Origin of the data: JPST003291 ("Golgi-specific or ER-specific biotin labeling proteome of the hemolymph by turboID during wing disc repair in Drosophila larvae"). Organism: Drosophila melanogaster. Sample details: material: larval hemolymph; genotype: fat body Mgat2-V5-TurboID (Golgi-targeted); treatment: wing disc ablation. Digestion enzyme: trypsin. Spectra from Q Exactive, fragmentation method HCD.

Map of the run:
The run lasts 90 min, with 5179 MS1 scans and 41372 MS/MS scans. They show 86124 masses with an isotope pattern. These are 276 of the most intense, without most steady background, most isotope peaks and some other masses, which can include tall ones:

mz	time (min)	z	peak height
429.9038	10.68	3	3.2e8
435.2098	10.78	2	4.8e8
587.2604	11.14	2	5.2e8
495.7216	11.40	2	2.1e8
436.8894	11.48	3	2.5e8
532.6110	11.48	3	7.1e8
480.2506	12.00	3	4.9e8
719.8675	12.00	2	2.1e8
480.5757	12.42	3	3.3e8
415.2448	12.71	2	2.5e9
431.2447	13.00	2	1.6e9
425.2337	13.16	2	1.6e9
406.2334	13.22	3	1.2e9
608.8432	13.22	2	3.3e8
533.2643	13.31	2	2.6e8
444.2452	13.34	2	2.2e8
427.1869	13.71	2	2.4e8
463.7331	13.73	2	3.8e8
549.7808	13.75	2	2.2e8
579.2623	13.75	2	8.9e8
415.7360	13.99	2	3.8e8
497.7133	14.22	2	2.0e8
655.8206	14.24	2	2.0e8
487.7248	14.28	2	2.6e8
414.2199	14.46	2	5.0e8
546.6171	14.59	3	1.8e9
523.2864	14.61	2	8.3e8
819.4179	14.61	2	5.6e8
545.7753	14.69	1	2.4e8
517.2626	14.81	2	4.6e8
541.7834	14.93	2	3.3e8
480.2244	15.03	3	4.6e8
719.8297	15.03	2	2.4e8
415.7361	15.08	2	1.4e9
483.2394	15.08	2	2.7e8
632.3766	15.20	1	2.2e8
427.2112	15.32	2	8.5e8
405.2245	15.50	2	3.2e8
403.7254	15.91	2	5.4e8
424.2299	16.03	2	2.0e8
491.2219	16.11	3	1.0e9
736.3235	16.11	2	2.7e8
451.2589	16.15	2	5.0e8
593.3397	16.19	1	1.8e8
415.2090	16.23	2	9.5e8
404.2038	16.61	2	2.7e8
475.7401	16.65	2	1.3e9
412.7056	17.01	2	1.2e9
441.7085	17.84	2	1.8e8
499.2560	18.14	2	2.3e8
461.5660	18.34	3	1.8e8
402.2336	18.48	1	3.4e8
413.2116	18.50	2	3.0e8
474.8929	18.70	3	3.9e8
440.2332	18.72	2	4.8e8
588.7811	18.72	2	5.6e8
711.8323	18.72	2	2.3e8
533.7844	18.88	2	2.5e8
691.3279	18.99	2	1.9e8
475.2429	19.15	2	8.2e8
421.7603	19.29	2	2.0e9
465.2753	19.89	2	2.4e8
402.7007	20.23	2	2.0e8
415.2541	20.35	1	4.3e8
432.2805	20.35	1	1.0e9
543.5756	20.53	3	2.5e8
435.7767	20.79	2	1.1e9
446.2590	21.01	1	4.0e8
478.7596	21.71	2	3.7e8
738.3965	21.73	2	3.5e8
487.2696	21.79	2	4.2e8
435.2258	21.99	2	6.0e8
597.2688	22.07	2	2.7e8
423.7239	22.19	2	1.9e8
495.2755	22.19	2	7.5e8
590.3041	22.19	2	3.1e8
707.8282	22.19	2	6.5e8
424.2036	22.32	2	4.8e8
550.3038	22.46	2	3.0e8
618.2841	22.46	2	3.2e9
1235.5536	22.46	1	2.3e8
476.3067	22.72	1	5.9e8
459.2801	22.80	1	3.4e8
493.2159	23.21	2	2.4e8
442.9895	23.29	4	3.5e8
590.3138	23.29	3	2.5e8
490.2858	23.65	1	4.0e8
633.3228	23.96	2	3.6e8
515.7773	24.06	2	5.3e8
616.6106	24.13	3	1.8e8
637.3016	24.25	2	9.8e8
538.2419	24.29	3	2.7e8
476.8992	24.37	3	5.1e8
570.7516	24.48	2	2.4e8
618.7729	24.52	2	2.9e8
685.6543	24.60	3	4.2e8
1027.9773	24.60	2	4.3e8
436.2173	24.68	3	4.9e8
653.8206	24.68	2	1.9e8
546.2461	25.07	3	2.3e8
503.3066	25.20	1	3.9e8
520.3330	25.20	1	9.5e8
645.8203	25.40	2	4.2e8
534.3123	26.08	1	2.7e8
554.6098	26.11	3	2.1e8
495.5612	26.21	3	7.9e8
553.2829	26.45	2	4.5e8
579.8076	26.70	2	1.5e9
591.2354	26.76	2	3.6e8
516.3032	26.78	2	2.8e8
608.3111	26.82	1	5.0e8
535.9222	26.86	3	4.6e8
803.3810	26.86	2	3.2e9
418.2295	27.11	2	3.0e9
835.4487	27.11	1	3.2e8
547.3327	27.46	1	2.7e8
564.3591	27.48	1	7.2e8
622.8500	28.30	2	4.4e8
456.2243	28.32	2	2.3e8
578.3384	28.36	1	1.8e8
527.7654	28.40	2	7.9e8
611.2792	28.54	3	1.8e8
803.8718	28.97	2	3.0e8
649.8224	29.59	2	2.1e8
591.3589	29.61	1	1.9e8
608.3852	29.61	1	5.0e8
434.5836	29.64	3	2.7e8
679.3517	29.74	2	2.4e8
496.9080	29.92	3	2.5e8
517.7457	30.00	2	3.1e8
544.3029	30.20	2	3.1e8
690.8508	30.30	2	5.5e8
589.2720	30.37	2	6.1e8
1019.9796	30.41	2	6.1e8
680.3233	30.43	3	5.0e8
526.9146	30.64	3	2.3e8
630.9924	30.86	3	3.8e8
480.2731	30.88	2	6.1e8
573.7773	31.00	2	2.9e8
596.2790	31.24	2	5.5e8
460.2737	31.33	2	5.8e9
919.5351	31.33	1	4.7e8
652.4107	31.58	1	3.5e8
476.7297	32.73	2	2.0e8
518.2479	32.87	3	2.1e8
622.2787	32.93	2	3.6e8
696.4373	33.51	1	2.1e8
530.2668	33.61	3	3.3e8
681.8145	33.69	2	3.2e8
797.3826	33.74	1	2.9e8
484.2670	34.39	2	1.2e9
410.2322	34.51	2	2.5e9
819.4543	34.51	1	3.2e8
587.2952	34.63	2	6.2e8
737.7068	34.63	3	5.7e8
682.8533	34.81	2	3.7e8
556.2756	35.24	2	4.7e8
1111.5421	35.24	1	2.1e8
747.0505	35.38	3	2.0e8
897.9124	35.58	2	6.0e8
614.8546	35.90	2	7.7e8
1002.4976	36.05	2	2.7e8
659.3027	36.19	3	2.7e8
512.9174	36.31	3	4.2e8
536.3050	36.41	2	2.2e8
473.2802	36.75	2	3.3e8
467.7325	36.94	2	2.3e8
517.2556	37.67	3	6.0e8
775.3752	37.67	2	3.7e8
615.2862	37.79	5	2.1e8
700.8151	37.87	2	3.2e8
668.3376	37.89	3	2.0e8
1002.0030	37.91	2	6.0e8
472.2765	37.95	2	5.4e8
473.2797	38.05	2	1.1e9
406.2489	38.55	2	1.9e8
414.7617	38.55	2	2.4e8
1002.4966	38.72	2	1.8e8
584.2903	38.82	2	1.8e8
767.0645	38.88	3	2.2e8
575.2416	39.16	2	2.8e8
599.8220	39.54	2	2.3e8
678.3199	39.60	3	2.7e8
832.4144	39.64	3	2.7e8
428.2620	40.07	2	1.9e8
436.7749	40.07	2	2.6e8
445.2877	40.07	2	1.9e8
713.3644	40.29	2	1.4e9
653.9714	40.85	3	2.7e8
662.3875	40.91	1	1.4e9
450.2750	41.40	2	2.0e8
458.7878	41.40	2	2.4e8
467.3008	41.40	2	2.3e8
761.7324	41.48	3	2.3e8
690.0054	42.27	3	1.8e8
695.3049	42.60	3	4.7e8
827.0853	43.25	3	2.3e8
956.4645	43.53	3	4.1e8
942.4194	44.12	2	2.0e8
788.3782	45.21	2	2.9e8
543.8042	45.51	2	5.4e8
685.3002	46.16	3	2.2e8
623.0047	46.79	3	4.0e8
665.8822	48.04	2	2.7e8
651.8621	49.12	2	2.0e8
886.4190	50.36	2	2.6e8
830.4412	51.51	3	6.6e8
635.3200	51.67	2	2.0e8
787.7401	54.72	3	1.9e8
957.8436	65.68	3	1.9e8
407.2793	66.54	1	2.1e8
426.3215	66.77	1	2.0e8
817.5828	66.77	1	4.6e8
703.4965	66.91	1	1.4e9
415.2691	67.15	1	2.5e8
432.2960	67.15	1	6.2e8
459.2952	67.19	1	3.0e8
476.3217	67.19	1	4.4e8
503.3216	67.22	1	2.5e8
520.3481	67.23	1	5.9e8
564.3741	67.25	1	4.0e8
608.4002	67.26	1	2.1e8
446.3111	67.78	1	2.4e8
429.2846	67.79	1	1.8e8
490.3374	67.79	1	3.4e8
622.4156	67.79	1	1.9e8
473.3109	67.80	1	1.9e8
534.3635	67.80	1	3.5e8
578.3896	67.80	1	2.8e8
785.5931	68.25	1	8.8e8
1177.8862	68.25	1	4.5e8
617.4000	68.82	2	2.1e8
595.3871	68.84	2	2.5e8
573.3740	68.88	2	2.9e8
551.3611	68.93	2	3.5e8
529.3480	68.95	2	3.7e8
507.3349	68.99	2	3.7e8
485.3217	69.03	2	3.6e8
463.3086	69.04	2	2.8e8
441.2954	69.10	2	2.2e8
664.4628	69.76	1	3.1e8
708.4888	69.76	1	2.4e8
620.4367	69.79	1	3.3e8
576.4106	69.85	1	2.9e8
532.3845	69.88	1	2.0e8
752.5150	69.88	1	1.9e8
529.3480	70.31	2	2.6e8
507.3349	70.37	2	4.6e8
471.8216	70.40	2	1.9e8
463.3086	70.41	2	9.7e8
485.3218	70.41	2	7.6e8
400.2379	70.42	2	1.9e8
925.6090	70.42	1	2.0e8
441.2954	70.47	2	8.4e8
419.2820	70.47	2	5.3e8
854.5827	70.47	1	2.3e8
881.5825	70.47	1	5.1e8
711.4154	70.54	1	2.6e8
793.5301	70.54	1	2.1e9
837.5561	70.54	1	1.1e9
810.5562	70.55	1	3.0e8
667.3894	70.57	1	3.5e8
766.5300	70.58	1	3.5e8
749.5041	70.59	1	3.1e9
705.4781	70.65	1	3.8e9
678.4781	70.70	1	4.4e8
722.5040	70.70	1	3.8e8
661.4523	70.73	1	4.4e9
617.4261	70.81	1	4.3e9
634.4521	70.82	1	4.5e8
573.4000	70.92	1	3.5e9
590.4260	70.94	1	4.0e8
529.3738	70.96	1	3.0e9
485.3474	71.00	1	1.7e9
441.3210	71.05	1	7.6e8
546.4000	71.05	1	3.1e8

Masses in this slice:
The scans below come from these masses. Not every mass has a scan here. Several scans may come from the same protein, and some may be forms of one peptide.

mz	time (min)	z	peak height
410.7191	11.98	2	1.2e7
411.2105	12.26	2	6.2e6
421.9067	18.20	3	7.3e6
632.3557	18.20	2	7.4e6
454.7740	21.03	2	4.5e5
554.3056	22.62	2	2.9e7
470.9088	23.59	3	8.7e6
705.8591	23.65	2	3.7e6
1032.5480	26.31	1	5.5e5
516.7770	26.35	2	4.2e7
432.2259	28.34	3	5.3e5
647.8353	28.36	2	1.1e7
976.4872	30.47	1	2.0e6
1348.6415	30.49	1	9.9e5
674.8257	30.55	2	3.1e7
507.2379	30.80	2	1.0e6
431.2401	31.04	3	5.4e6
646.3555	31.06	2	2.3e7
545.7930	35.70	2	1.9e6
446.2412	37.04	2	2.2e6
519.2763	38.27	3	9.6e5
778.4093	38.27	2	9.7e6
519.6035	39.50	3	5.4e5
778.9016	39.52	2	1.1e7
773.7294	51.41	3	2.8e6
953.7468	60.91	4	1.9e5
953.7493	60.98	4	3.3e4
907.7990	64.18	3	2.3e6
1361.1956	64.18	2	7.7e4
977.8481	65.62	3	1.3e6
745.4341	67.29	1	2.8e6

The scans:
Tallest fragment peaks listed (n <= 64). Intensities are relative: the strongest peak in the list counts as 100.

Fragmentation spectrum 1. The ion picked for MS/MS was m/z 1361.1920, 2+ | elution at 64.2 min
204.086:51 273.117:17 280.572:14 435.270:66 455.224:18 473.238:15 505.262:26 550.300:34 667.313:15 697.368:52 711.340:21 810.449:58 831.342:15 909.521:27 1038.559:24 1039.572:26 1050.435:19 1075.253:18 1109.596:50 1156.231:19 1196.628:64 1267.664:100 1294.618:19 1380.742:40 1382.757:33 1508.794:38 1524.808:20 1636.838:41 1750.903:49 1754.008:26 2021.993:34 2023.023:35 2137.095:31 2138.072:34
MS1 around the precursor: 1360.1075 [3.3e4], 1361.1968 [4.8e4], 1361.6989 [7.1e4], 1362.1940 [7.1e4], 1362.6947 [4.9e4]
Candidate peptides:
1) SISGQLNGDVNQQIASAEVIFDIFR | confident
From: Apolipophorins (apolpp, Q9V496)
Marked peaks: y11+ at 1267.664, y3+ at 435.270, y10+ at 1196.628, y6+ at 810.449, y5+ at 697.368, y9+ at 1109.596, y15+ at 1750.903, y14+ at 1636.838, y12+ at 1380.742, y13+ at 1508.794, y18+ at 2021.993, y4+ at 550.300, y7+ at 909.521, y8+ 13C at 1039.572, y8+ at 1038.559, b5-H2O+ at 455.224, int(SGQ) at 273.117, b5+ at 473.238

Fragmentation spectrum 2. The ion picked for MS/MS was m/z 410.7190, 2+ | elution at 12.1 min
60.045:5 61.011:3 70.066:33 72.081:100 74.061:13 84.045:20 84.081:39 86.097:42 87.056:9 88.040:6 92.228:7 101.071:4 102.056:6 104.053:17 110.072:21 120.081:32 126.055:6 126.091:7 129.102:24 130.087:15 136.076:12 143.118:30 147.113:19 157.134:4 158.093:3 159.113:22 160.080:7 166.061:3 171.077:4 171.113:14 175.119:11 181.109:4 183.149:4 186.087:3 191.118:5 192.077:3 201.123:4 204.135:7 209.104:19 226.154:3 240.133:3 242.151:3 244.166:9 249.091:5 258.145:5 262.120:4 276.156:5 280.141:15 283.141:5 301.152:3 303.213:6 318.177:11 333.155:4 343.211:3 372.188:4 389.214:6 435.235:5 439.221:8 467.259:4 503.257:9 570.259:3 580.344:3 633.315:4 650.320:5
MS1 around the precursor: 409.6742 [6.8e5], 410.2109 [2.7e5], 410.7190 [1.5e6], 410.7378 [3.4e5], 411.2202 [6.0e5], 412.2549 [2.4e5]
Candidate peptides:
1) VAFNANGK | confident
From: Apolipophorins (apolpp, Q9V496)
Marked peaks: imm(V) at 72.081, imm(K-NH3) at 84.081, imm(F) at 120.081, a2+ at 143.118, y1-H2O+ at 129.102, y1+ at 147.113, y1-NH3+ at 130.087, b2+ at 171.113, b3+ at 318.177, b5+ at 503.257, imm(N) at 87.056, y2+ at 204.135, y4+ at 389.214, y6+ at 650.320, int(AFN) at 333.155, y4-NH3+ at 372.188, y3-NH3+ at 301.152

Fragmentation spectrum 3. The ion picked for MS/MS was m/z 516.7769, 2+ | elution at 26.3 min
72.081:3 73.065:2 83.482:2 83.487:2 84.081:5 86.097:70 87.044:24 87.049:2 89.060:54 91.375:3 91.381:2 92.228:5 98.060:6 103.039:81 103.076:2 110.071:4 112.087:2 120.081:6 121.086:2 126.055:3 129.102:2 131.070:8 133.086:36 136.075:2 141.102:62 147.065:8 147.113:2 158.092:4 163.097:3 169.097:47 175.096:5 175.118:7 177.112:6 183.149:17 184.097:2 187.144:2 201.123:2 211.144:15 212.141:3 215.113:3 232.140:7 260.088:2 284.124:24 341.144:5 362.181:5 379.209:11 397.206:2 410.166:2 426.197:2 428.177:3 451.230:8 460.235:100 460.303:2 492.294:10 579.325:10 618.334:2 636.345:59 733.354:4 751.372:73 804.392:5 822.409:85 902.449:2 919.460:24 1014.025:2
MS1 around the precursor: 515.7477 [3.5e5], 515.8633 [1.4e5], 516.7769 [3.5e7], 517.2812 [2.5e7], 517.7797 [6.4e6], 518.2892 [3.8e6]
Candidate peptides:
1) IPADGSLFGR | confident
From: Apolipophorins (apolpp, Q9V496)
Marked peaks: y9++ at 460.235, y8+ at 822.409, y7+ at 751.372, imm(L/I) at 86.097, int(PA-CO) at 141.102, y6+ at 636.345, int(PA) at 169.097, y9+ at 919.460, int(PAD) at 284.124, a2+ at 183.149, b2+ at 211.144, y3+ at 379.209, y5+ at 579.325, y4+ at 492.294, y9-H2O++ at 451.230, y1+ at 175.118, y2+ at 232.140, imm(F) at 120.081, int(PADG) at 341.144, y8-H2O+ at 804.392, y3-NH3+ at 362.181, y1-NH3+ at 158.092, y7-H2O+ at 733.354, y2-NH3+ at 215.113, int(PADGS) at 428.177, int(SL) at 201.123, b4+ at 397.206, imm(R-NH3) at 112.087, y6-H2O+ at 618.334, int(DGS) at 260.088

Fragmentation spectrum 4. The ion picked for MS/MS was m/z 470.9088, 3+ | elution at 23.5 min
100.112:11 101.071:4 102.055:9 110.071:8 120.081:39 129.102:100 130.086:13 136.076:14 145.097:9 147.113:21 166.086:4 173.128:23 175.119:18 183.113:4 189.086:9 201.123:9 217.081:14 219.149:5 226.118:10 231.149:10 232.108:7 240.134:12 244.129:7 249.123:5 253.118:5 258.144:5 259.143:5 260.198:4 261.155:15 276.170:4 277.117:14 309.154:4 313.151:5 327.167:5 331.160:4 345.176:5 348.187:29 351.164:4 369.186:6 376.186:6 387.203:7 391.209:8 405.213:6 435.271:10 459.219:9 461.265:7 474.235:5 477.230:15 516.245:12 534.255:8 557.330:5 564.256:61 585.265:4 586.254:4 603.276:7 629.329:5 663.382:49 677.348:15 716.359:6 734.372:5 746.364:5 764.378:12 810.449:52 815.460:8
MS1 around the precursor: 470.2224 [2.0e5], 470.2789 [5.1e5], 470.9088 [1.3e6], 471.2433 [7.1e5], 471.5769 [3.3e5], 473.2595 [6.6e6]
Candidate peptides:
1) EKFEISLSESNK | confident
From: Apolipophorins (apolpp, Q9V496)
Marked peaks: y1-H2O+ at 129.102, y5+ at 564.256, imm(F) at 120.081, y3+ at 348.187, int(IS-CO) at 173.128, y1+ at 147.113, y6+ at 677.348, y2+ at 261.155, y4+ at 477.230, int(FE) at 277.117, int(SE) at 217.081, y1-NH3+ at 130.086, b2-H2O+ at 240.134, b4-H2O+ at 516.245, y7+ at 764.378, y4-H2O+ at 459.219, a1+ at 102.055, int(SE-CO) at 189.086, int(IS) at 201.123, b4+ at 534.255, b3-H2O+ at 387.203, y2-NH3+ at 244.129, b6-H2O+ at 716.359, b3+ at 405.213, int(FE-CO) at 249.123, b5-H2O+ at 629.329, b6+ at 734.372, y7-H2O+ at 746.364, b2+ at 258.144, y3-NH3+ at 331.160, y3-NH3++ at 166.086, int(IS-H2O) at 183.113, int(KF) at 276.170

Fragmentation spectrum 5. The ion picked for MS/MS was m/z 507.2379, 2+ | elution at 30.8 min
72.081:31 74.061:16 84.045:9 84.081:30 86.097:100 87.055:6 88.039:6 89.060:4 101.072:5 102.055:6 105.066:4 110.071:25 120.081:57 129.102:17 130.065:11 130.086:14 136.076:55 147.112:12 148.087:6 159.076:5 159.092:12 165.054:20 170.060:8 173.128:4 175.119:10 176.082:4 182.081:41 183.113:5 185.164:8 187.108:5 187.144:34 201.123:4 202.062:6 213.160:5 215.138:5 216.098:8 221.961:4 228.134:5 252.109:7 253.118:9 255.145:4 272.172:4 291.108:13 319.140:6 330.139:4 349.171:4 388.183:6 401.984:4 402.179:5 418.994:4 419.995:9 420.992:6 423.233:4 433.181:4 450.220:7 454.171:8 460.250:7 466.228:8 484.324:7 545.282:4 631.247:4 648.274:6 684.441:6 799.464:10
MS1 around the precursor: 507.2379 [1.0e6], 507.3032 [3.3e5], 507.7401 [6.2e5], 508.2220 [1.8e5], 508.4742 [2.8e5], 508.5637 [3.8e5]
Candidate peptides:
1) SQNGFNIAY | likely
From: Apolipophorins (apolpp, Q9V496), if the peptide is right
Marked peaks: imm(L/I) at 86.097, imm(F) at 120.081, imm(Y) at 136.076, y1+ at 182.081, y2+ at 253.118, imm(Q-NH3) at 84.045, b2+ at 216.098, imm(N) at 87.055, b6+ at 648.274, int(NGF) at 319.140, imm(Q) at 101.072, b6-NH3+ at 631.247, int(NGFN) at 433.181, b3+ at 330.139

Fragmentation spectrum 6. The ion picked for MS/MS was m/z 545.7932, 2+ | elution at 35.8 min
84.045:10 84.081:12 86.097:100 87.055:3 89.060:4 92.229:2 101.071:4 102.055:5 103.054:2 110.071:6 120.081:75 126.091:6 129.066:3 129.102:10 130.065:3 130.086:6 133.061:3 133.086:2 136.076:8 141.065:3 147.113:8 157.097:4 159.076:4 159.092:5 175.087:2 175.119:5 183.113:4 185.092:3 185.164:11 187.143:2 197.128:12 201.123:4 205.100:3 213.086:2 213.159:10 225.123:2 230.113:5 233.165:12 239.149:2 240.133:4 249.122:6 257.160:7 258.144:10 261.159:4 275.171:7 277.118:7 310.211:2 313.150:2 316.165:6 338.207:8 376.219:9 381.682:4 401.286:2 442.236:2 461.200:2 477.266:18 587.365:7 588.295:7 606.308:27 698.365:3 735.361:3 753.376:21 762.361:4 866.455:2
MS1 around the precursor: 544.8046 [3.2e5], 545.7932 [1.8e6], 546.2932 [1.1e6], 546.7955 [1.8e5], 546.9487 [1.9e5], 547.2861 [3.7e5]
Candidate peptides:
1) [-17.0265]-QILFETTQK | confident
From: Apolipophorins (apolpp, Q9V496)
Marked peaks: imm(L/I) at 86.097, imm(F) at 120.081, y5+ at 606.308, y6+ at 753.376, y4+ at 477.266, a2+ at 197.128, imm(K-NH3) at 84.081, int(LF-CO) at 233.165, a1+ at 84.045, y1-H2O+ at 129.102, y2-NH3+ at 258.144, y3+ at 376.219, y1+ at 147.113, b3+ at 338.207, y5-H2O+ at 588.295, y2+ at 275.171, int(FE) at 277.118, y2-H2O+ at 257.160, int(FE-CO) at 249.122, y1-NH3+ at 130.086, int(TQ) at 230.113, imm(E) at 102.055, int(LF) at 261.159, imm(Q) at 101.071, y6-H2O+ at 735.361, b2+ at 225.123, a3+ at 310.211, y7+ at 866.455

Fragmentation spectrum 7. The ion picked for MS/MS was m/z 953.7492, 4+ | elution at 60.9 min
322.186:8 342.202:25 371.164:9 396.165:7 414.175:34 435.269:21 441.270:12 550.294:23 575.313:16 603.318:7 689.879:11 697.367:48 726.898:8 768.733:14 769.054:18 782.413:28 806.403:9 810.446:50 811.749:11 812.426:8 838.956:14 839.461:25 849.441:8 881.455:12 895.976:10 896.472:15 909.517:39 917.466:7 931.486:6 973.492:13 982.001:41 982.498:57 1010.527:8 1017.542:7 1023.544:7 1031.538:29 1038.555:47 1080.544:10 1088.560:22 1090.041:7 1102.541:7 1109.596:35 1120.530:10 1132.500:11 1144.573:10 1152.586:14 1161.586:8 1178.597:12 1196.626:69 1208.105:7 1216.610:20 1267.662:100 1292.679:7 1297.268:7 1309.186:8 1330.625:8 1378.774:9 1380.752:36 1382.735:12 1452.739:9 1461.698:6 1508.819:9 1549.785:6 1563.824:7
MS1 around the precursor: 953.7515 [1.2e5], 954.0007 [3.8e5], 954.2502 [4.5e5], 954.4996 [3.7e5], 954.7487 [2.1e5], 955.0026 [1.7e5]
Relative to scan 1, the neutral mass is about 1090.60 Da heavier. Recurring here: scan 1's y6+, y7+, y8+, y9+, y10+, y11+, y12+ and y13+. Moved by the same mass: that scan's b5+ to 1563.824 (b14+ here).
Candidate peptides:
1) FEHPTIRPLSISGQLNGDVNQQIASAEVIFDIFR | confident
From: Apolipophorins (apolpp, Q9V496)
Marked peaks: y11+ at 1267.662, y10+ at 1196.626, b18++ 13C at 982.498, y6+ at 810.446, y5+ at 697.367, y8+ at 1038.555, b18++ at 982.001, y7+ at 909.517, y12+ at 1380.752, y9+ at 1109.596, b3+ at 414.175, b19++ at 1031.538, b14++ at 782.413, int(EVI) at 342.202, b15++ 13C at 839.461, y4+ at 550.294, b20++ at 1088.560, y3+ at 435.269, b22++ at 1216.610, b16++ 13C at 896.472, b21+++ at 768.733, b21++ at 1152.586, b15++ at 838.956, b18-NH3++ at 973.492, b7+ at 881.455, b12++ at 689.879, b16++ at 895.976, y13+ at 1508.819, int(NQQ) at 371.164, y2+ at 322.186, b10-NH3+ at 1161.586, b22-NH3++ at 1208.105, b14+ at 1563.824, b3-H2O+ at 396.165, b29-NH3++ at 1549.785

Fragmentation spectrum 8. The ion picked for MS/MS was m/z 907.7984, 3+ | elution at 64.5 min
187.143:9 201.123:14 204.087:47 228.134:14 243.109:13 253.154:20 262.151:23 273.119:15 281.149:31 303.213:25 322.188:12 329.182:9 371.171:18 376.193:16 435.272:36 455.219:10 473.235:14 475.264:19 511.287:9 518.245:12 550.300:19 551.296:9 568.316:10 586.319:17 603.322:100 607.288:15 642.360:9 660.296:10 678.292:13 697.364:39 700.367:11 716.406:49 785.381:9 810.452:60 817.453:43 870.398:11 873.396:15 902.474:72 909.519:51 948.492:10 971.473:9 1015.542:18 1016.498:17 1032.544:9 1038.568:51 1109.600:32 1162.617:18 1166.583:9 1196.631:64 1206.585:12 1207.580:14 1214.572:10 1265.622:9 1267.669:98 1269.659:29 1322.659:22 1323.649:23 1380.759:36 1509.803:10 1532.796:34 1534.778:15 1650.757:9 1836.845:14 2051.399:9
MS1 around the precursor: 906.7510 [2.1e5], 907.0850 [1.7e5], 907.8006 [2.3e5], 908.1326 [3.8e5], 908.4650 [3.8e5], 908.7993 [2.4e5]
Same neutral mass as scan 1, in a different charge state and at about the same time. Shared peaks include scan 1's y5+, y6+, y7+, y8+, y9+, y10+, y11+ and y12+.
Candidate peptides:
1) SISGQLNGDVNQQIASAEVIFDIFR | confident
From: Apolipophorins (apolpp, Q9V496)
Marked peaks: y11+ at 1267.669, y10+ at 1196.631, y6+ at 810.452, y8+ at 1038.568, y7+ at 909.519, y5+ at 697.364, y3+ at 435.272, y12+ at 1380.759, y9+ at 1109.600, y4+ at 550.300, b6+ at 586.319, int(SGQ) at 273.119, int(LN) at 228.134, b5+ at 473.235, b2+ at 201.123, int(NQ) at 243.109, y2+ at 322.188, b7+ at 700.367, b5-H2O+ at 455.219, b6-H2O+ at 568.316, b10+ at 971.473

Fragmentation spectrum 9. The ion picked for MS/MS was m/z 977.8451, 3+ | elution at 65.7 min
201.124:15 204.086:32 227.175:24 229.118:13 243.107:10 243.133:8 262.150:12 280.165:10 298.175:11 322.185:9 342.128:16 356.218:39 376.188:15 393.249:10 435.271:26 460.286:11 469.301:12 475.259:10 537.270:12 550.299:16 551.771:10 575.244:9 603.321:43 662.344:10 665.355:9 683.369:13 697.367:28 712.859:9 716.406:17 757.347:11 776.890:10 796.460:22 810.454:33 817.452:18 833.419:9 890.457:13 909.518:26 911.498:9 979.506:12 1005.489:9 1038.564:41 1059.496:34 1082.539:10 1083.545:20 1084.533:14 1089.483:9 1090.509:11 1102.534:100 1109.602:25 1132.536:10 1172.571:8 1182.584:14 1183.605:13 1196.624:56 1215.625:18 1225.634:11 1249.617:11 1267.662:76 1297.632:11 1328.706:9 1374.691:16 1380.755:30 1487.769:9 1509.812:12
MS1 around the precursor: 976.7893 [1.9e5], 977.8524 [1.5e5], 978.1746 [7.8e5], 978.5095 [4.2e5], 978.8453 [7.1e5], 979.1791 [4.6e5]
Compared with scan 8, this peptide measures about 210.14 Da heavier. The peaks in common include that scan's y5+, y6+, y7+, y8+, y9+, y10+, y11+ and y12+. Moved by the same mass: that scan's b5+ to 683.369 (b7+ here), b6+ to 796.460 (b8+ here).
Candidate peptides:
1) PLSISGQLNGDVNQQIASAEVIFDIFR | confident
From: Apolipophorins (apolpp, Q9V496)
Marked peaks: y11+ at 1267.662, y10+ at 1196.624, y8+ at 1038.564, y6+ at 810.454, y12+ at 1380.755, y5+ at 697.367, y7+ at 909.518, y3+ at 435.271, y9+ at 1109.602, b8+ at 796.460, y4+ at 550.299, int(IFD) at 376.188, b7+ at 683.369, b3+ at 298.175, b4-H2O+ at 393.249, b3-H2O+ at 280.165, b11+ at 1082.539, b7-H2O+ at 665.355, y2+ at 322.185

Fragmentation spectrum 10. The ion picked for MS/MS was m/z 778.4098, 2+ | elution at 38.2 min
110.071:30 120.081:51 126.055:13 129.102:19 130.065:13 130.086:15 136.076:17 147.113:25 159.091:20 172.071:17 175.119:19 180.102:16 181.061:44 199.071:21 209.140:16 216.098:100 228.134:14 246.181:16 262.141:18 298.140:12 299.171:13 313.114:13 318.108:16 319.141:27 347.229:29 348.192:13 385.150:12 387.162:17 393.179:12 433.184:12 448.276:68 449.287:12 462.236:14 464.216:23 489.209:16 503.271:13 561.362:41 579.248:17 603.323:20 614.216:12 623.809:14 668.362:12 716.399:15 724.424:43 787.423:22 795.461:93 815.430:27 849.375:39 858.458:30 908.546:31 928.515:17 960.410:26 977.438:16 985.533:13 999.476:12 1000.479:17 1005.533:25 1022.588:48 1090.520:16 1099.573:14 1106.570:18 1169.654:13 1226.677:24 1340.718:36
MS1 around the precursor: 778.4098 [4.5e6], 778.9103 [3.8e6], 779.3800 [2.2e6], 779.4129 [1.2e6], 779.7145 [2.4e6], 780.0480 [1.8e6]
Candidate peptides:
1) SQNGFNIAYITTVK | confident
From: Apolipophorins (apolpp, Q9V496)
Marked peaks: b2+ at 216.098, y7+ at 795.461, y4+ at 448.276, imm(F) at 120.081, y9+ at 1022.588, y6+ at 724.424, y5+ at 561.362, y12+ at 1340.718, y8+ at 908.546, y3+ at 347.229, int(NGF) at 319.141, y1+ at 147.113, y11+ at 1226.677, b2-NH3+ at 199.071, y1-H2O+ at 129.102, b4+ at 387.162, int(NG) at 172.071, imm(Y) at 136.076, y2+ at 246.181, b9-H2O+ at 977.438, y1-NH3+ at 130.086, int(NIAY) at 462.236, int(NI) at 228.134, int(NIA) at 299.171, b3-NH3+ at 313.114, y10+ at 1169.654, int(IAY) at 348.192, int(NGFN) at 433.184
Further peaks fit a co-eluting peptide: KPEAIEFIGNM[+15.9949]LQGNVDAMDK (3+, m/z 779.38): y2+ at 262.141, y3+ at 393.179, y4+ at 464.216, y5+ at 579.248, b6+ at 668.362, b7+ at 815.430, y8+ at 849.375, b8+ at 928.515, b9+ at 985.533, y10+ at 1090.520, b10+ at 1099.573

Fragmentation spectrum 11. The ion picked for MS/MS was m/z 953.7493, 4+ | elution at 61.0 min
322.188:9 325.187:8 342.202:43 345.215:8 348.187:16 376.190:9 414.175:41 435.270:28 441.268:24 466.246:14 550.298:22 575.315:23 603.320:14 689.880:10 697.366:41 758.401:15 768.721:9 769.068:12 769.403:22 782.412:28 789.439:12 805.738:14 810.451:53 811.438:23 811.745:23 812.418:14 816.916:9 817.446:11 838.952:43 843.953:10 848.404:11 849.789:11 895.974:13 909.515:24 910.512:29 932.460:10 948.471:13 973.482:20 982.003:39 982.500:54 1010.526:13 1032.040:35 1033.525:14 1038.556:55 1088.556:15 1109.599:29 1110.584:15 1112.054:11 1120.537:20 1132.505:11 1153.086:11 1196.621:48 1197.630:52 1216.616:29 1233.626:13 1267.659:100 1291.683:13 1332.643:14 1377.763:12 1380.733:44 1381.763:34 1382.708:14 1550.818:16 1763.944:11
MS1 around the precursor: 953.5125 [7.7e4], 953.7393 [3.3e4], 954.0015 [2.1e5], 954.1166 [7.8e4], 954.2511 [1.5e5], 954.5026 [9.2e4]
The same precursor as scan 7 and at about the same time. Recurring here: scan 7's y5+, y6+, y7+, y8+, y9+, y10+, y11+ and y12+.
Candidate peptides:
1) FEHPTIRPLSISGQLNGDVNQQIASAEVIFDIFR | confident
From: Apolipophorins (apolpp, Q9V496)
Marked peaks: y11+ at 1267.659, y8+ at 1038.556, b18++ 13C at 982.500, y6+ at 810.451, y10+ 13C at 1197.630, y10+ at 1196.621, y12+ at 1380.733, b15++ at 838.952, int(EVI) at 342.202, b3+ at 414.175, y5+ at 697.366, b18++ at 982.003, b22++ at 1216.616, y9+ at 1109.599, b14++ at 782.412, y3+ at 435.270, y7+ at 909.515, y4+ at 550.298, b18-NH3++ at 973.482, b20++ at 1088.556, b16++ at 895.974, b12++ at 689.880, b21+++ at 768.721, y2+ at 322.188

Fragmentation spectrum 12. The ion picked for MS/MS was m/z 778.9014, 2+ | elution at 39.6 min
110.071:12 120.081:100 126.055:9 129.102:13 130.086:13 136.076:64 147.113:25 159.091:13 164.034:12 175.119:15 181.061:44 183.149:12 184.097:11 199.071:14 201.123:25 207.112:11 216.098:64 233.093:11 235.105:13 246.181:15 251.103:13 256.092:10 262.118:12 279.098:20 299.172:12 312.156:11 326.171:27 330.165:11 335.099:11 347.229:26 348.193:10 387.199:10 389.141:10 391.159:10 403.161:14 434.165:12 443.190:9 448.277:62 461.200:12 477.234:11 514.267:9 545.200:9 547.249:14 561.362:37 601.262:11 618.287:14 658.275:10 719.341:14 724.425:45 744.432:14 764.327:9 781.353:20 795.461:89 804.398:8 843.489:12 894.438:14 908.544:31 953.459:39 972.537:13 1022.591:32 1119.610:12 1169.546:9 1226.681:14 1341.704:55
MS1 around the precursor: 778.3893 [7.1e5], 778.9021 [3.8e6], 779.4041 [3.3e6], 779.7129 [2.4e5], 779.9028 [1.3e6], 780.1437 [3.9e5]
Against scan 10, the neutral mass is about 0.98 Da heavier. Shared peaks include scan 10's y3+, y4+, y5+, y6+, y7+, y8+, y9+ and y11+. Moved by the same mass: that scan's y12+ to 1341.704.
Candidate peptides:
1) SQN[+0.9840]GFNIAYITTVK | confident
From: Apolipophorins (apolpp, Q9V496)
Marked peaks: imm(F) at 120.081, y7+ at 795.461, b2+ at 216.098, imm(Y) at 136.076, y4+ at 448.277, y12+ at 1341.704, y6+ at 724.425, y5+ at 561.362, y9+ at 1022.591, y8+ at 908.544, y3+ at 347.229, y1+ at 147.113, int(TV) at 201.123, y2+ at 246.181, b2-NH3+ at 199.071, y11+ at 1226.681, y1-NH3+ at 130.086, y1-H2O+ at 129.102, int(FN) at 262.118, int(N[+0.9840]GFN) at 434.165, int(NIA) at 299.172, int(IAY) at 348.193

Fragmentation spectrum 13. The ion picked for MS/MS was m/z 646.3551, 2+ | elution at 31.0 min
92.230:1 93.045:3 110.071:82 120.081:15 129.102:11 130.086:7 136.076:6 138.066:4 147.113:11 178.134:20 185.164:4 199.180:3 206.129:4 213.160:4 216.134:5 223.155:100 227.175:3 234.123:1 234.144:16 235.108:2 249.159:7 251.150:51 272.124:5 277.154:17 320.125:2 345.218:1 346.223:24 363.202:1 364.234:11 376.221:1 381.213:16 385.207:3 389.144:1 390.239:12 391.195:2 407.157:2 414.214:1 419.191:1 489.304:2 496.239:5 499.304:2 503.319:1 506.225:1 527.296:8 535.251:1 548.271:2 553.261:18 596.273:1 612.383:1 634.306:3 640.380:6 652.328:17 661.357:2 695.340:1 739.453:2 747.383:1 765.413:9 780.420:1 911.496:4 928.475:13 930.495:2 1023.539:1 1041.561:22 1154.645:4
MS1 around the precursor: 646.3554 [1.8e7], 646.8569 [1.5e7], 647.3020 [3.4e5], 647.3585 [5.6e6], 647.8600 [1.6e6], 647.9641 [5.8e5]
Candidate peptides:
1) HIIYIVGDFSK | confident
From: Apolipophorins (apolpp, Q9V496)
Marked peaks: a2+ at 223.155, imm(H) at 110.071, b2+ at 251.150, b3-H2O+ at 346.223, y9+ at 1041.561, y5+ at 553.261, int(IY) at 277.154, y6+ at 652.328, y2+ at 234.144, y3+ at 381.213, imm(F) at 120.081, y8+ at 928.475, int(IIY) at 390.239, y1-H2O+ at 129.102, y1+ at 147.113, b3+ at 364.234, y7+ at 765.413, b4+ at 527.296, int(IY-CO) at 249.159, y1-NH3+ at 130.086, imm(Y) at 136.076, b5+ at 640.380, y4+ at 496.239, y2-H2O+ at 216.134, int(VGD) at 272.124, int(IV-CO) at 185.164, b8+ at 911.496, y10+ at 1154.645, int(IV) at 213.160, int(II-CO) at 199.180, int(IVGD) at 385.207, int(II) at 227.175, int(FS) at 235.108, b6+ at 739.453, a4+ at 499.304, int(GDF) at 320.125, int(GDFS) at 407.157, int(IYIV) at 489.304, y5-H2O+ at 535.251, int(YIV) at 376.221, int(VGDF) at 419.191, int(IIYI) at 503.319, a5+ at 612.383, y3-H2O+ at 363.202

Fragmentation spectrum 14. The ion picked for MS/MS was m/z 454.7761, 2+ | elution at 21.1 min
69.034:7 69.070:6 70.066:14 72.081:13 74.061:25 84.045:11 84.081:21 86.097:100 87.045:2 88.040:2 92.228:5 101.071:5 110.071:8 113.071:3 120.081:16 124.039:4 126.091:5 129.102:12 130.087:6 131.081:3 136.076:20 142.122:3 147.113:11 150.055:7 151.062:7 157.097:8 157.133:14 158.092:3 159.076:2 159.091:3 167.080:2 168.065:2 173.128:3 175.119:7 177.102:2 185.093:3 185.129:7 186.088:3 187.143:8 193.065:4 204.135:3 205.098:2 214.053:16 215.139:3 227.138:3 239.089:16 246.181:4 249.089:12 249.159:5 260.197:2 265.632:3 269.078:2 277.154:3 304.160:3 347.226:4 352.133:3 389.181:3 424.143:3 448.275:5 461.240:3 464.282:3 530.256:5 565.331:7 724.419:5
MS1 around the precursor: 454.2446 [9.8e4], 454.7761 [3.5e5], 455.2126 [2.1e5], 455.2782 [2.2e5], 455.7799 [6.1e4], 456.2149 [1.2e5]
Compared with scan 10, this peptide measures about 647.27 Da lighter. Recurring here: that scan's y1+, y2+, y3+, y4+ and y6+.
Candidate peptides:
1) IAYITTVK | likely
From: Apolipophorins (apolpp, Q9V496), if the peptide is right
Marked peaks: imm(L/I) at 86.097, imm(T) at 74.061, imm(K-NH3) at 84.081, imm(Y) at 136.076, a2+ at 157.133, imm(V) at 72.081, y1-H2O+ at 129.102, y1+ at 147.113, b2+ at 185.129, y1-NH3+ at 130.087, y4+ at 448.275, y6+ at 724.419, y2+ at 246.181, y3+ at 347.226

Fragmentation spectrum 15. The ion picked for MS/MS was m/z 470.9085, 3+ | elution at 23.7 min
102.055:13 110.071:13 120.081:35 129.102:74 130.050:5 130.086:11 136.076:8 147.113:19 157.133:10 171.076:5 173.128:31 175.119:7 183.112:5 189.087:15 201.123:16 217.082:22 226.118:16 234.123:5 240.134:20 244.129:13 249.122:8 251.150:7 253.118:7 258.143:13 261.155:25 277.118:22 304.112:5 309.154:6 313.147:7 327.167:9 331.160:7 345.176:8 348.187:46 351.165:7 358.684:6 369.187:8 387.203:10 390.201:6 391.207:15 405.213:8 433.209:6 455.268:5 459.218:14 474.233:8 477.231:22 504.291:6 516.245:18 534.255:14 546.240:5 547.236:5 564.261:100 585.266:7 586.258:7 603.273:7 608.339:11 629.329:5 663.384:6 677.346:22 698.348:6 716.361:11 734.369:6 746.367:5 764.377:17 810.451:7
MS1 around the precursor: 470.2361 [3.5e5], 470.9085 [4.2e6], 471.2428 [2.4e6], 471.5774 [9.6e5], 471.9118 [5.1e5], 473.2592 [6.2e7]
Same precursor as scan 4 and at about the same time. The peaks in common include scan 4's b6+, y1+, y2+, y3+, y4+, y5+, y6+ and y7+.
Candidate peptides:
1) EKFEISLSESNK | confident
From: Apolipophorins (apolpp, Q9V496)
Marked peaks: y5+ at 564.261, y1-H2O+ at 129.102, y3+ at 348.187, imm(F) at 120.081, int(IS-CO) at 173.128, y2+ at 261.155, y4+ at 477.231, int(SE) at 217.082, int(FE) at 277.118, y6+ at 677.346, b2-H2O+ at 240.134, y1+ at 147.113, b4-H2O+ at 516.245, y7+ at 764.377, int(IS) at 201.123, int(SE-CO) at 189.087, b4+ at 534.255, y4-H2O+ at 459.218, a1+ at 102.055, b2+ at 258.143, y2-NH3+ at 244.129, b6-H2O+ at 716.361, y1-NH3+ at 130.086, b3-H2O+ at 387.203, b3+ at 405.213, int(FE-CO) at 249.122, y3-NH3+ at 331.160, b6+ at 734.369, b6-H2O++ at 358.684, int(FEI) at 390.201, b5-H2O+ at 629.329, int(IS-H2O) at 183.112, y5-NH3+ at 547.236, y7-H2O+ at 746.367, int(SES) at 304.112

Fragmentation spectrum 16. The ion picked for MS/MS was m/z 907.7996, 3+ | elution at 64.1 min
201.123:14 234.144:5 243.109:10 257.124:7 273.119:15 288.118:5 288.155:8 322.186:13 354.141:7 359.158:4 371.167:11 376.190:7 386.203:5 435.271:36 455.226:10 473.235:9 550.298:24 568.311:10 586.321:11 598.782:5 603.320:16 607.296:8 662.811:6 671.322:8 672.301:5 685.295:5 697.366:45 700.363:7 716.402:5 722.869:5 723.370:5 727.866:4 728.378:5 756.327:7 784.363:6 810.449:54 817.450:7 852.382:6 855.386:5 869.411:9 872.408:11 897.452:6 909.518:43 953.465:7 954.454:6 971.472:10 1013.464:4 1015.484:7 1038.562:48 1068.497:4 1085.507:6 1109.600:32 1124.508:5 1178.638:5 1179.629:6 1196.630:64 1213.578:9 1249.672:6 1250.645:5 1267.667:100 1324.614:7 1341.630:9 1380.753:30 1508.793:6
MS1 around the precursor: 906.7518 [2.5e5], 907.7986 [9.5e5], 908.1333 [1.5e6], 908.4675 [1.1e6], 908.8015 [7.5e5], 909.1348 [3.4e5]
Same precursor as scan 8 and at about the same time. Shared peaks include that scan's y5+, y6+, y7+, y8+, y9+, y10+, y11+ and y12+.
Candidate peptides:
1) SISGQLNGDVNQQIASAEVIFDIFR | confident
From: Apolipophorins (apolpp, Q9V496)
Marked peaks: y11+ at 1267.667, y10+ at 1196.630, y6+ at 810.449, y8+ at 1038.562, y5+ at 697.366, y7+ at 909.518, y3+ at 435.271, y9+ at 1109.600, y12+ at 1380.753, y4+ at 550.298, int(SGQ) at 273.119, b2+ at 201.123, y2+ at 322.186, b6+ at 586.321, int(NQQ) at 371.167, b9+ at 872.408, b6-H2O+ at 568.311, b5-H2O+ at 455.226, b10+ at 971.472, int(NQ) at 243.109, b5+ at 473.235, b12+ at 1213.578, b13+ at 1341.630, b3+ at 288.155, b10-H2O+ at 953.465, b7+ at 700.363, b13-NH3+ at 1324.614, int(QQ) at 257.124, b10-NH3+ at 954.454, int(SAE) at 288.118, y11-NH3+ at 1250.645, int(ISGQ) at 386.203, b9-NH3+ at 855.386, b11-NH3+ at 1068.497, int(ASAE) at 359.158

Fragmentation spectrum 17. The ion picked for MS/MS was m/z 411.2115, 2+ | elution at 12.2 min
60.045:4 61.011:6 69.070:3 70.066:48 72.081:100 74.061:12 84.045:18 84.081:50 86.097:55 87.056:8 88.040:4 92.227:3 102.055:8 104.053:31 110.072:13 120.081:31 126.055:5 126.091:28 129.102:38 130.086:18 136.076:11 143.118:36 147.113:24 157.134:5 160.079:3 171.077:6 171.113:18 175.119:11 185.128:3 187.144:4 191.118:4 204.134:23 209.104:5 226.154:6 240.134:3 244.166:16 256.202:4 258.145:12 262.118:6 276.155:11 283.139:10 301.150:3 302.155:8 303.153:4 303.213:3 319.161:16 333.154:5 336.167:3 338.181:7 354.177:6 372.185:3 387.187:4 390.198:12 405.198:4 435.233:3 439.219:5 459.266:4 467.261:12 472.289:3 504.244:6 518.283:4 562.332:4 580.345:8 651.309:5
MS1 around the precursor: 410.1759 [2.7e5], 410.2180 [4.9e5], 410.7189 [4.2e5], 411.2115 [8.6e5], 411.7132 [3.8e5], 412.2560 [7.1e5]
Relative to scan 2, this peptide measures about 0.99 Da heavier. The peaks in common include scan 2's b2+, y1+ and y2+. Shifted by that mass: that scan's y4+ to 390.198, y6+ to 651.309.
Candidate peptides:
1) VAFNAN[+0.9840]GK | confident
From: Apolipophorins (apolpp, Q9V496)
Marked peaks: imm(V) at 72.081, imm(K-NH3) at 84.081, y1-H2O+ at 129.102, a2+ at 143.118, imm(F) at 120.081, y1+ at 147.113, y2+ at 204.134, b2+ at 171.113, y1-NH3+ at 130.086, y3+ at 319.161, y4+ at 390.198, imm(N) at 87.056, y5+ at 504.244, int(AFN) at 333.154, y6+ at 651.309, y4-H2O+ at 372.185, y3-H2O+ at 301.150

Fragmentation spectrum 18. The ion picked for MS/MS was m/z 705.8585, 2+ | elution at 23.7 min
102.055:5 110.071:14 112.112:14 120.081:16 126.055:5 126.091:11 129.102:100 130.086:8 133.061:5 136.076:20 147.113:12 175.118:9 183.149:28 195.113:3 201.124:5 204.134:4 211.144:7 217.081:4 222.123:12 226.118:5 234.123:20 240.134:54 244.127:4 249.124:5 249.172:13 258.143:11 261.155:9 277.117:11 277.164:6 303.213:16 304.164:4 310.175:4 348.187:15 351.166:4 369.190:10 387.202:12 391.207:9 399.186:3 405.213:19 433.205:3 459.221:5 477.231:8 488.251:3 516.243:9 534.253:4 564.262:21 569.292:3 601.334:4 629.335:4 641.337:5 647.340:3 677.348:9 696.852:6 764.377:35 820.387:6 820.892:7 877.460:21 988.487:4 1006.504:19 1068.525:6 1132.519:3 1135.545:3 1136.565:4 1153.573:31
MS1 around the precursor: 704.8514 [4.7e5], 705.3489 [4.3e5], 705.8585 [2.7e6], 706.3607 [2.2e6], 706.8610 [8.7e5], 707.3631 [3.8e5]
Same neutral mass as scan 15, in a different charge state and at about the same time. The peaks in common include that scan's b4+, y1+, y2+, y3+, y4+, y5+, y6+ and y7+.
Candidate peptides:
1) EKFEISLSESNK | confident
From: Apolipophorins (apolpp, Q9V496)
Marked peaks: y1-H2O+ at 129.102, b2-H2O+ at 240.134, y7+ at 764.377, y10+ at 1153.573, y8+ at 877.460, y5+ at 564.262, b3+ at 405.213, y9+ at 1006.504, imm(F) at 120.081, y3+ at 348.187, b3-H2O+ at 387.202, y1+ at 147.113, int(FE) at 277.117, b2+ at 258.143, y6+ at 677.348, b4-H2O+ at 516.243, y2+ at 261.155, y4+ at 477.231, y1-NH3+ at 130.086, precursor-H2O++ at 696.852, int(IS) at 201.124, y11++ at 641.337, a1+ at 102.055, int(FE-CO) at 249.124, y4-H2O+ at 459.221, b4+ at 534.253, y9-H2O+ at 988.487, int(SE) at 217.081, y2-NH3+ at 244.127, b5+ at 647.340

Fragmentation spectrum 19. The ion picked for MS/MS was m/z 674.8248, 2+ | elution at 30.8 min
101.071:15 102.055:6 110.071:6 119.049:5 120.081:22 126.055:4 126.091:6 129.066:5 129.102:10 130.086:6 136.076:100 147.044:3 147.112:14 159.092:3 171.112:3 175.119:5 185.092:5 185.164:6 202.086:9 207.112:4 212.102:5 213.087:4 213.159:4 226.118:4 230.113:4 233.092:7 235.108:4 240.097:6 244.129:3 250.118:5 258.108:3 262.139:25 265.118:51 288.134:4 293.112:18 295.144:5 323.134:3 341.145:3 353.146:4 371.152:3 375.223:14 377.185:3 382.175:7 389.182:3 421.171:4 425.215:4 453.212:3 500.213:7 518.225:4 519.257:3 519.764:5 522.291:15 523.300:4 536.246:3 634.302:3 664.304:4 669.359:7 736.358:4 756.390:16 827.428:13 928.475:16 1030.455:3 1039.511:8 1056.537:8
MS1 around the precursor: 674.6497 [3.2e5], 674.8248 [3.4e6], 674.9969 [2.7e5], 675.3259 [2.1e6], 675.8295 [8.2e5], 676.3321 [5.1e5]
Candidate peptides:
1) YEQTASFFIDK | confident
From: Apolipophorins (apolpp, Q9V496)
Marked peaks: imm(Y) at 136.076, a2+ at 265.118, y2+ at 262.139, imm(F) at 120.081, b2+ at 293.112, y8+ at 928.475, y6+ at 756.390, imm(Q) at 101.071, y4+ at 522.291, y1+ at 147.112, y3+ at 375.223, y7+ at 827.428, y1-H2O+ at 129.102, y9-NH3+ at 1039.511, y9+ at 1056.537, y5+ at 669.359, int(SFF) at 382.175, imm(E) at 102.055, y1-NH3+ at 130.086, int(EQ-H2O) at 240.097, int(QT-H2O) at 212.102, y9-H2O++ at 519.764, int(FF) at 295.144, int(SF) at 235.108, int(QT) at 230.113, b3+ at 421.171, int(SF-CO) at 207.112, y2-H2O+ at 244.129, int(EQ) at 258.108, int(ASFF) at 453.212

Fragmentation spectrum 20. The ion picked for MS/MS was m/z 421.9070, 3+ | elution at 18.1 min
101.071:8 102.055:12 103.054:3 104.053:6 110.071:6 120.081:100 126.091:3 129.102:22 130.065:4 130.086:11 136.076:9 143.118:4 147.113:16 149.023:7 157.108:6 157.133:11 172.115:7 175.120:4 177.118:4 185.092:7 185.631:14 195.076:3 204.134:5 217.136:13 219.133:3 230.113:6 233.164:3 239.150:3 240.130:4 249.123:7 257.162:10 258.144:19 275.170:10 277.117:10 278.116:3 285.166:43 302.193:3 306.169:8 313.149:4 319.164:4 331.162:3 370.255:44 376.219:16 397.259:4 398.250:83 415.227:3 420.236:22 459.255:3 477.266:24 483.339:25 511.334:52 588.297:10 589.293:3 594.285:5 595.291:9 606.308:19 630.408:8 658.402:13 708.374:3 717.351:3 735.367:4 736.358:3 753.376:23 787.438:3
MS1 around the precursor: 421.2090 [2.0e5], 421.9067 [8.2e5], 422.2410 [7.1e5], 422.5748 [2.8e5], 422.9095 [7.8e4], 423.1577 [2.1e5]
Compared with scan 6, this peptide measures about 173.13 Da heavier. Shared peaks include scan 6's y1+, y2+, y3+, y4+, y5+ and y6+. Shifted by that mass: that scan's b2+ to 398.250 (b3+ here), b3+ to 511.334 (b4+ here).
Candidate peptides:
1) RQILFETTQK | confident
From: Apolipophorins (apolpp, Q9V496)
Marked peaks: imm(F) at 120.081, b3+ at 398.250, b4+ at 511.334, a3+ at 370.255, b2+ at 285.166, a4+ at 483.339, y4+ at 477.266, y6+ at 753.376, y1-H2O+ at 129.102, y2-NH3+ at 258.144, y5+ at 606.308, y3+ at 376.219, y1+ at 147.113, b5+ at 658.402, imm(E) at 102.055, y1-NH3+ at 130.086, int(FE) at 277.117, y5-H2O+ at 588.297, y2-H2O+ at 257.162, y2+ at 275.170, imm(Q) at 101.071, a5+ at 630.408, int(FE-CO) at 249.123, int(TQ) at 230.113, y6-H2O+ at 735.367, int(TTQ-H2O) at 313.149, b6+ at 787.438, y4-H2O+ at 459.255, int(TTQ) at 331.162

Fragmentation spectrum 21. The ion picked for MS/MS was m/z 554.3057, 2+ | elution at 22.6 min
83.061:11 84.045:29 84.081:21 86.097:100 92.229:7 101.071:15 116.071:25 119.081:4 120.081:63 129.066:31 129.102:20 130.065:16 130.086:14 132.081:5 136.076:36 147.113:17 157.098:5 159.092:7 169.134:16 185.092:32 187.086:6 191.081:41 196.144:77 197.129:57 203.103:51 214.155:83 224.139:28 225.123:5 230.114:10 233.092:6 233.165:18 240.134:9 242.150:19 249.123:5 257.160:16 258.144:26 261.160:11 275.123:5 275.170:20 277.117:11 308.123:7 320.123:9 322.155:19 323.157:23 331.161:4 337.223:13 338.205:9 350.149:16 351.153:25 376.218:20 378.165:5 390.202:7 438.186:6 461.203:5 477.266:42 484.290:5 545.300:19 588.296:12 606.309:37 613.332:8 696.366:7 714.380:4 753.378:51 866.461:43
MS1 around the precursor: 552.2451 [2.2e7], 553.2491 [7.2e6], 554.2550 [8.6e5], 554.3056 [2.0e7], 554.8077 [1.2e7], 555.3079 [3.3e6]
Relative to scan 6, this peptide measures about 17.03 Da heavier. Shared peaks include scan 6's y1+, y2+, y3+, y4+, y5+, y6+ and y7+. Shifted by that mass: that scan's b2+ to 242.150.
Candidate peptides:
1) QILFETTQK | confident
From: Apolipophorins (apolpp, Q9V496)
Marked peaks: imm(L/I) at 86.097, a2+ at 214.155, imm(F) at 120.081, int(TT) at 203.103, y6+ at 753.378, y7+ at 866.461, y4+ at 477.266, y5+ at 606.309, int(TT-H2O) at 185.092, imm(E-H2O) at 84.045, b2-H2O+ at 224.139, y2-NH3+ at 258.144, imm(K-NH3) at 84.081, y1-H2O+ at 129.102, y2+ at 275.170, y3+ at 376.218, b2+ at 242.150, precursor-H2O++ at 545.300, int(LF-CO) at 233.165, y1+ at 147.113, y2-H2O+ at 257.160, a1+ at 101.071, y1-NH3+ at 130.086, b3-H2O+ at 337.223, y5-H2O+ at 588.296, int(FE) at 277.117, int(LF) at 261.160, int(TQ) at 230.114, b3-NH3+ at 338.205, b5-H2O+ at 613.332, int(LFE) at 390.202, int(FET) at 378.165, int(FE-CO) at 249.123, b4-H2O+ at 484.290, b2-NH3+ at 225.123, b6-H2O+ at 714.380, int(TTQ) at 331.161

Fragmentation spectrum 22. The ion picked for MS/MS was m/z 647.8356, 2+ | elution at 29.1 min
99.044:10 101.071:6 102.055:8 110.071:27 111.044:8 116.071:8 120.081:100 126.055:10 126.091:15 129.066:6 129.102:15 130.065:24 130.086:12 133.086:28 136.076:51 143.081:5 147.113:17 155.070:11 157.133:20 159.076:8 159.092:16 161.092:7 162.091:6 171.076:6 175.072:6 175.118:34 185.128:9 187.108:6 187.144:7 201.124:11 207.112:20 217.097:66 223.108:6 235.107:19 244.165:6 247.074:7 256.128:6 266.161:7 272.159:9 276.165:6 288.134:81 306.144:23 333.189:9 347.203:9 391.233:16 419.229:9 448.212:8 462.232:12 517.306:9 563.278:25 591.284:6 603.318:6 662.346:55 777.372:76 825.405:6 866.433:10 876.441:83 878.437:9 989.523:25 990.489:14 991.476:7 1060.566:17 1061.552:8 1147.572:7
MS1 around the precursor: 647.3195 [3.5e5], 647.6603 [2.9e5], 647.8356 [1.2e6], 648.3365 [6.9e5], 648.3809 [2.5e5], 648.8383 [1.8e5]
Candidate peptides:
1) FSAIVDVTGTER | confident
From: Apolipophorins (apolpp, Q9V496)
Marked peaks: imm(F) at 120.081, y8+ at 876.441, b3-H2O+ at 288.134, y7+ at 777.372, b2-H2O+ at 217.097, y6+ at 662.346, y1+ at 175.118, y9+ at 989.523, y5+ at 563.278, b3+ at 306.144, int(AI-CO) at 157.133, a2+ at 207.112, b2+ at 235.107, y10+ at 1060.566, a4+ at 391.233, y4+ at 462.232, int(VT) at 201.124, int(AI) at 185.128, int(SAI) at 272.159, b4+ at 419.229, int(SA) at 159.076, imm(E) at 102.055

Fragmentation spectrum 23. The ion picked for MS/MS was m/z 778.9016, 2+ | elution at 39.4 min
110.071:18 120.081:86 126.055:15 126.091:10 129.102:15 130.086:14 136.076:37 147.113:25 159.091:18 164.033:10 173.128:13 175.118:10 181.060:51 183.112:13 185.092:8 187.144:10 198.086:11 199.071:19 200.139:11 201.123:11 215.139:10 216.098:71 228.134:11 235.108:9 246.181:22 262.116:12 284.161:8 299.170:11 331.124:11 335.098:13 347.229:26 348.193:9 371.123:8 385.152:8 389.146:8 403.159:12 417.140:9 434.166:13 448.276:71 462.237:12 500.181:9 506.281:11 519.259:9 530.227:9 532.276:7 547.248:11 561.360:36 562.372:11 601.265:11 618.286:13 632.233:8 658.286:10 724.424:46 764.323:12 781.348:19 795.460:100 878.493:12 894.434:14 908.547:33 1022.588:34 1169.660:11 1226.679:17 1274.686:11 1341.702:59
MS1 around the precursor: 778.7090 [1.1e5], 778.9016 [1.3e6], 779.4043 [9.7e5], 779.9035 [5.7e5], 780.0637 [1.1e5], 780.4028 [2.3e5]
The same precursor as scan 12 and at about the same time. The peaks in common include that scan's y4+, y5+, y6+, y7+, y8+, y9+, y11+ and y12+.
Candidate peptides:
1) SQN[+0.9840]GFNIAYITTVK | confident
From: Apolipophorins (apolpp, Q9V496)
Marked peaks: y7+ at 795.460, imm(F) at 120.081, y4+ at 448.276, b2+ at 216.098, y12+ at 1341.702, y6+ at 724.424, imm(Y) at 136.076, y5+ at 561.360, y9+ at 1022.588, y8+ at 908.547, y3+ at 347.229, y1+ at 147.113, y2+ at 246.181, b2-NH3+ at 199.071, y11+ at 1226.679, y1-H2O+ at 129.102, y1-NH3+ at 130.086, int(N[+0.9840]GFN) at 434.166, int(TV-H2O) at 183.112, int(TV-CO) at 173.128, int(NIAY) at 462.237, int(FN) at 262.116, int(NIA) at 299.170, b2-H2O+ at 198.086, y10+ at 1169.660, int(TV) at 201.123, int(NI) at 228.134, int(NI-CO) at 200.139, b3+ at 331.124, int(IT-CO) at 187.144, int(IT) at 215.139, int(IAY) at 348.193, int(AY) at 235.108, b6-NH3+ at 632.233, b4-NH3+ at 371.123

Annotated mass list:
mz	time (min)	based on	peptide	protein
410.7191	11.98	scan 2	VAFNANGK	apolpp
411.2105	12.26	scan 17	VAFNAN[+0.9840]GK	apolpp
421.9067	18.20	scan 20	RQILFETTQK	apolpp
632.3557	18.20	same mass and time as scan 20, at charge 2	RQILFETTQK	apolpp
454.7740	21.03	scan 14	IAYITTVK (uncertain)	apolpp, if the peptide is right
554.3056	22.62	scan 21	QILFETTQK	apolpp
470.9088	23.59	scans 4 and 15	EKFEISLSESNK	apolpp
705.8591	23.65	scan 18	EKFEISLSESNK	apolpp
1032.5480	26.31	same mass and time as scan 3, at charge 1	IPADGSLFGR	apolpp
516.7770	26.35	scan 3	IPADGSLFGR	apolpp
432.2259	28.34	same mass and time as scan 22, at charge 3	FSAIVDVTGTER	apolpp
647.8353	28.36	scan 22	FSAIVDVTGTER	apolpp
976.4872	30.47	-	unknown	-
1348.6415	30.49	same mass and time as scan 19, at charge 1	YEQTASFFIDK	apolpp
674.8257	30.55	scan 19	YEQTASFFIDK	apolpp
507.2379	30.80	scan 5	SQNGFNIAY (uncertain)	apolpp, if the peptide is right
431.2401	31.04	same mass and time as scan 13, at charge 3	HIIYIVGDFSK	apolpp
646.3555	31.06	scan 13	HIIYIVGDFSK	apolpp
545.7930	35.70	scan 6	[-17.0265]-QILFETTQK	apolpp
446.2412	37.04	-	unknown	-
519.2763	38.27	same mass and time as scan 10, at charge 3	SQNGFNIAYITTVK	apolpp
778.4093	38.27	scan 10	SQNGFNIAYITTVK	apolpp
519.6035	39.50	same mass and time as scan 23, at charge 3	SQN[+0.9840]GFNIAYITTVK	apolpp
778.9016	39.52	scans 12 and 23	SQN[+0.9840]GFNIAYITTVK	apolpp
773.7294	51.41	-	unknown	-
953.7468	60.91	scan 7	FEHPTIRPLSISGQLNGDVNQQIASAEVIFDIFR	apolpp
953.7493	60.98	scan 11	FEHPTIRPLSISGQLNGDVNQQIASAEVIFDIFR	apolpp
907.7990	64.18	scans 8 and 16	SISGQLNGDVNQQIASAEVIFDIFR	apolpp
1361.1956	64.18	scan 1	SISGQLNGDVNQQIASAEVIFDIFR	apolpp
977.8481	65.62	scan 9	PLSISGQLNGDVNQQIASAEVIFDIFR	apolpp
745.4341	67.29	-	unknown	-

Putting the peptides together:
- Scans 1, 2, 3, 4, 6, 7, 8, 9, 10, 11, 12, 13, 15, 16, 17, 18, 19, 20, 21, 22 and 23: 12 peptides of Apolipophorins (apolpp, Q9V496). These scans cover residues 2141-2171, 2181-2200, 2203-2236, 2253-2266 and 2311-2333 of its 3351 residues. Scans 5 and 14 may belong here too.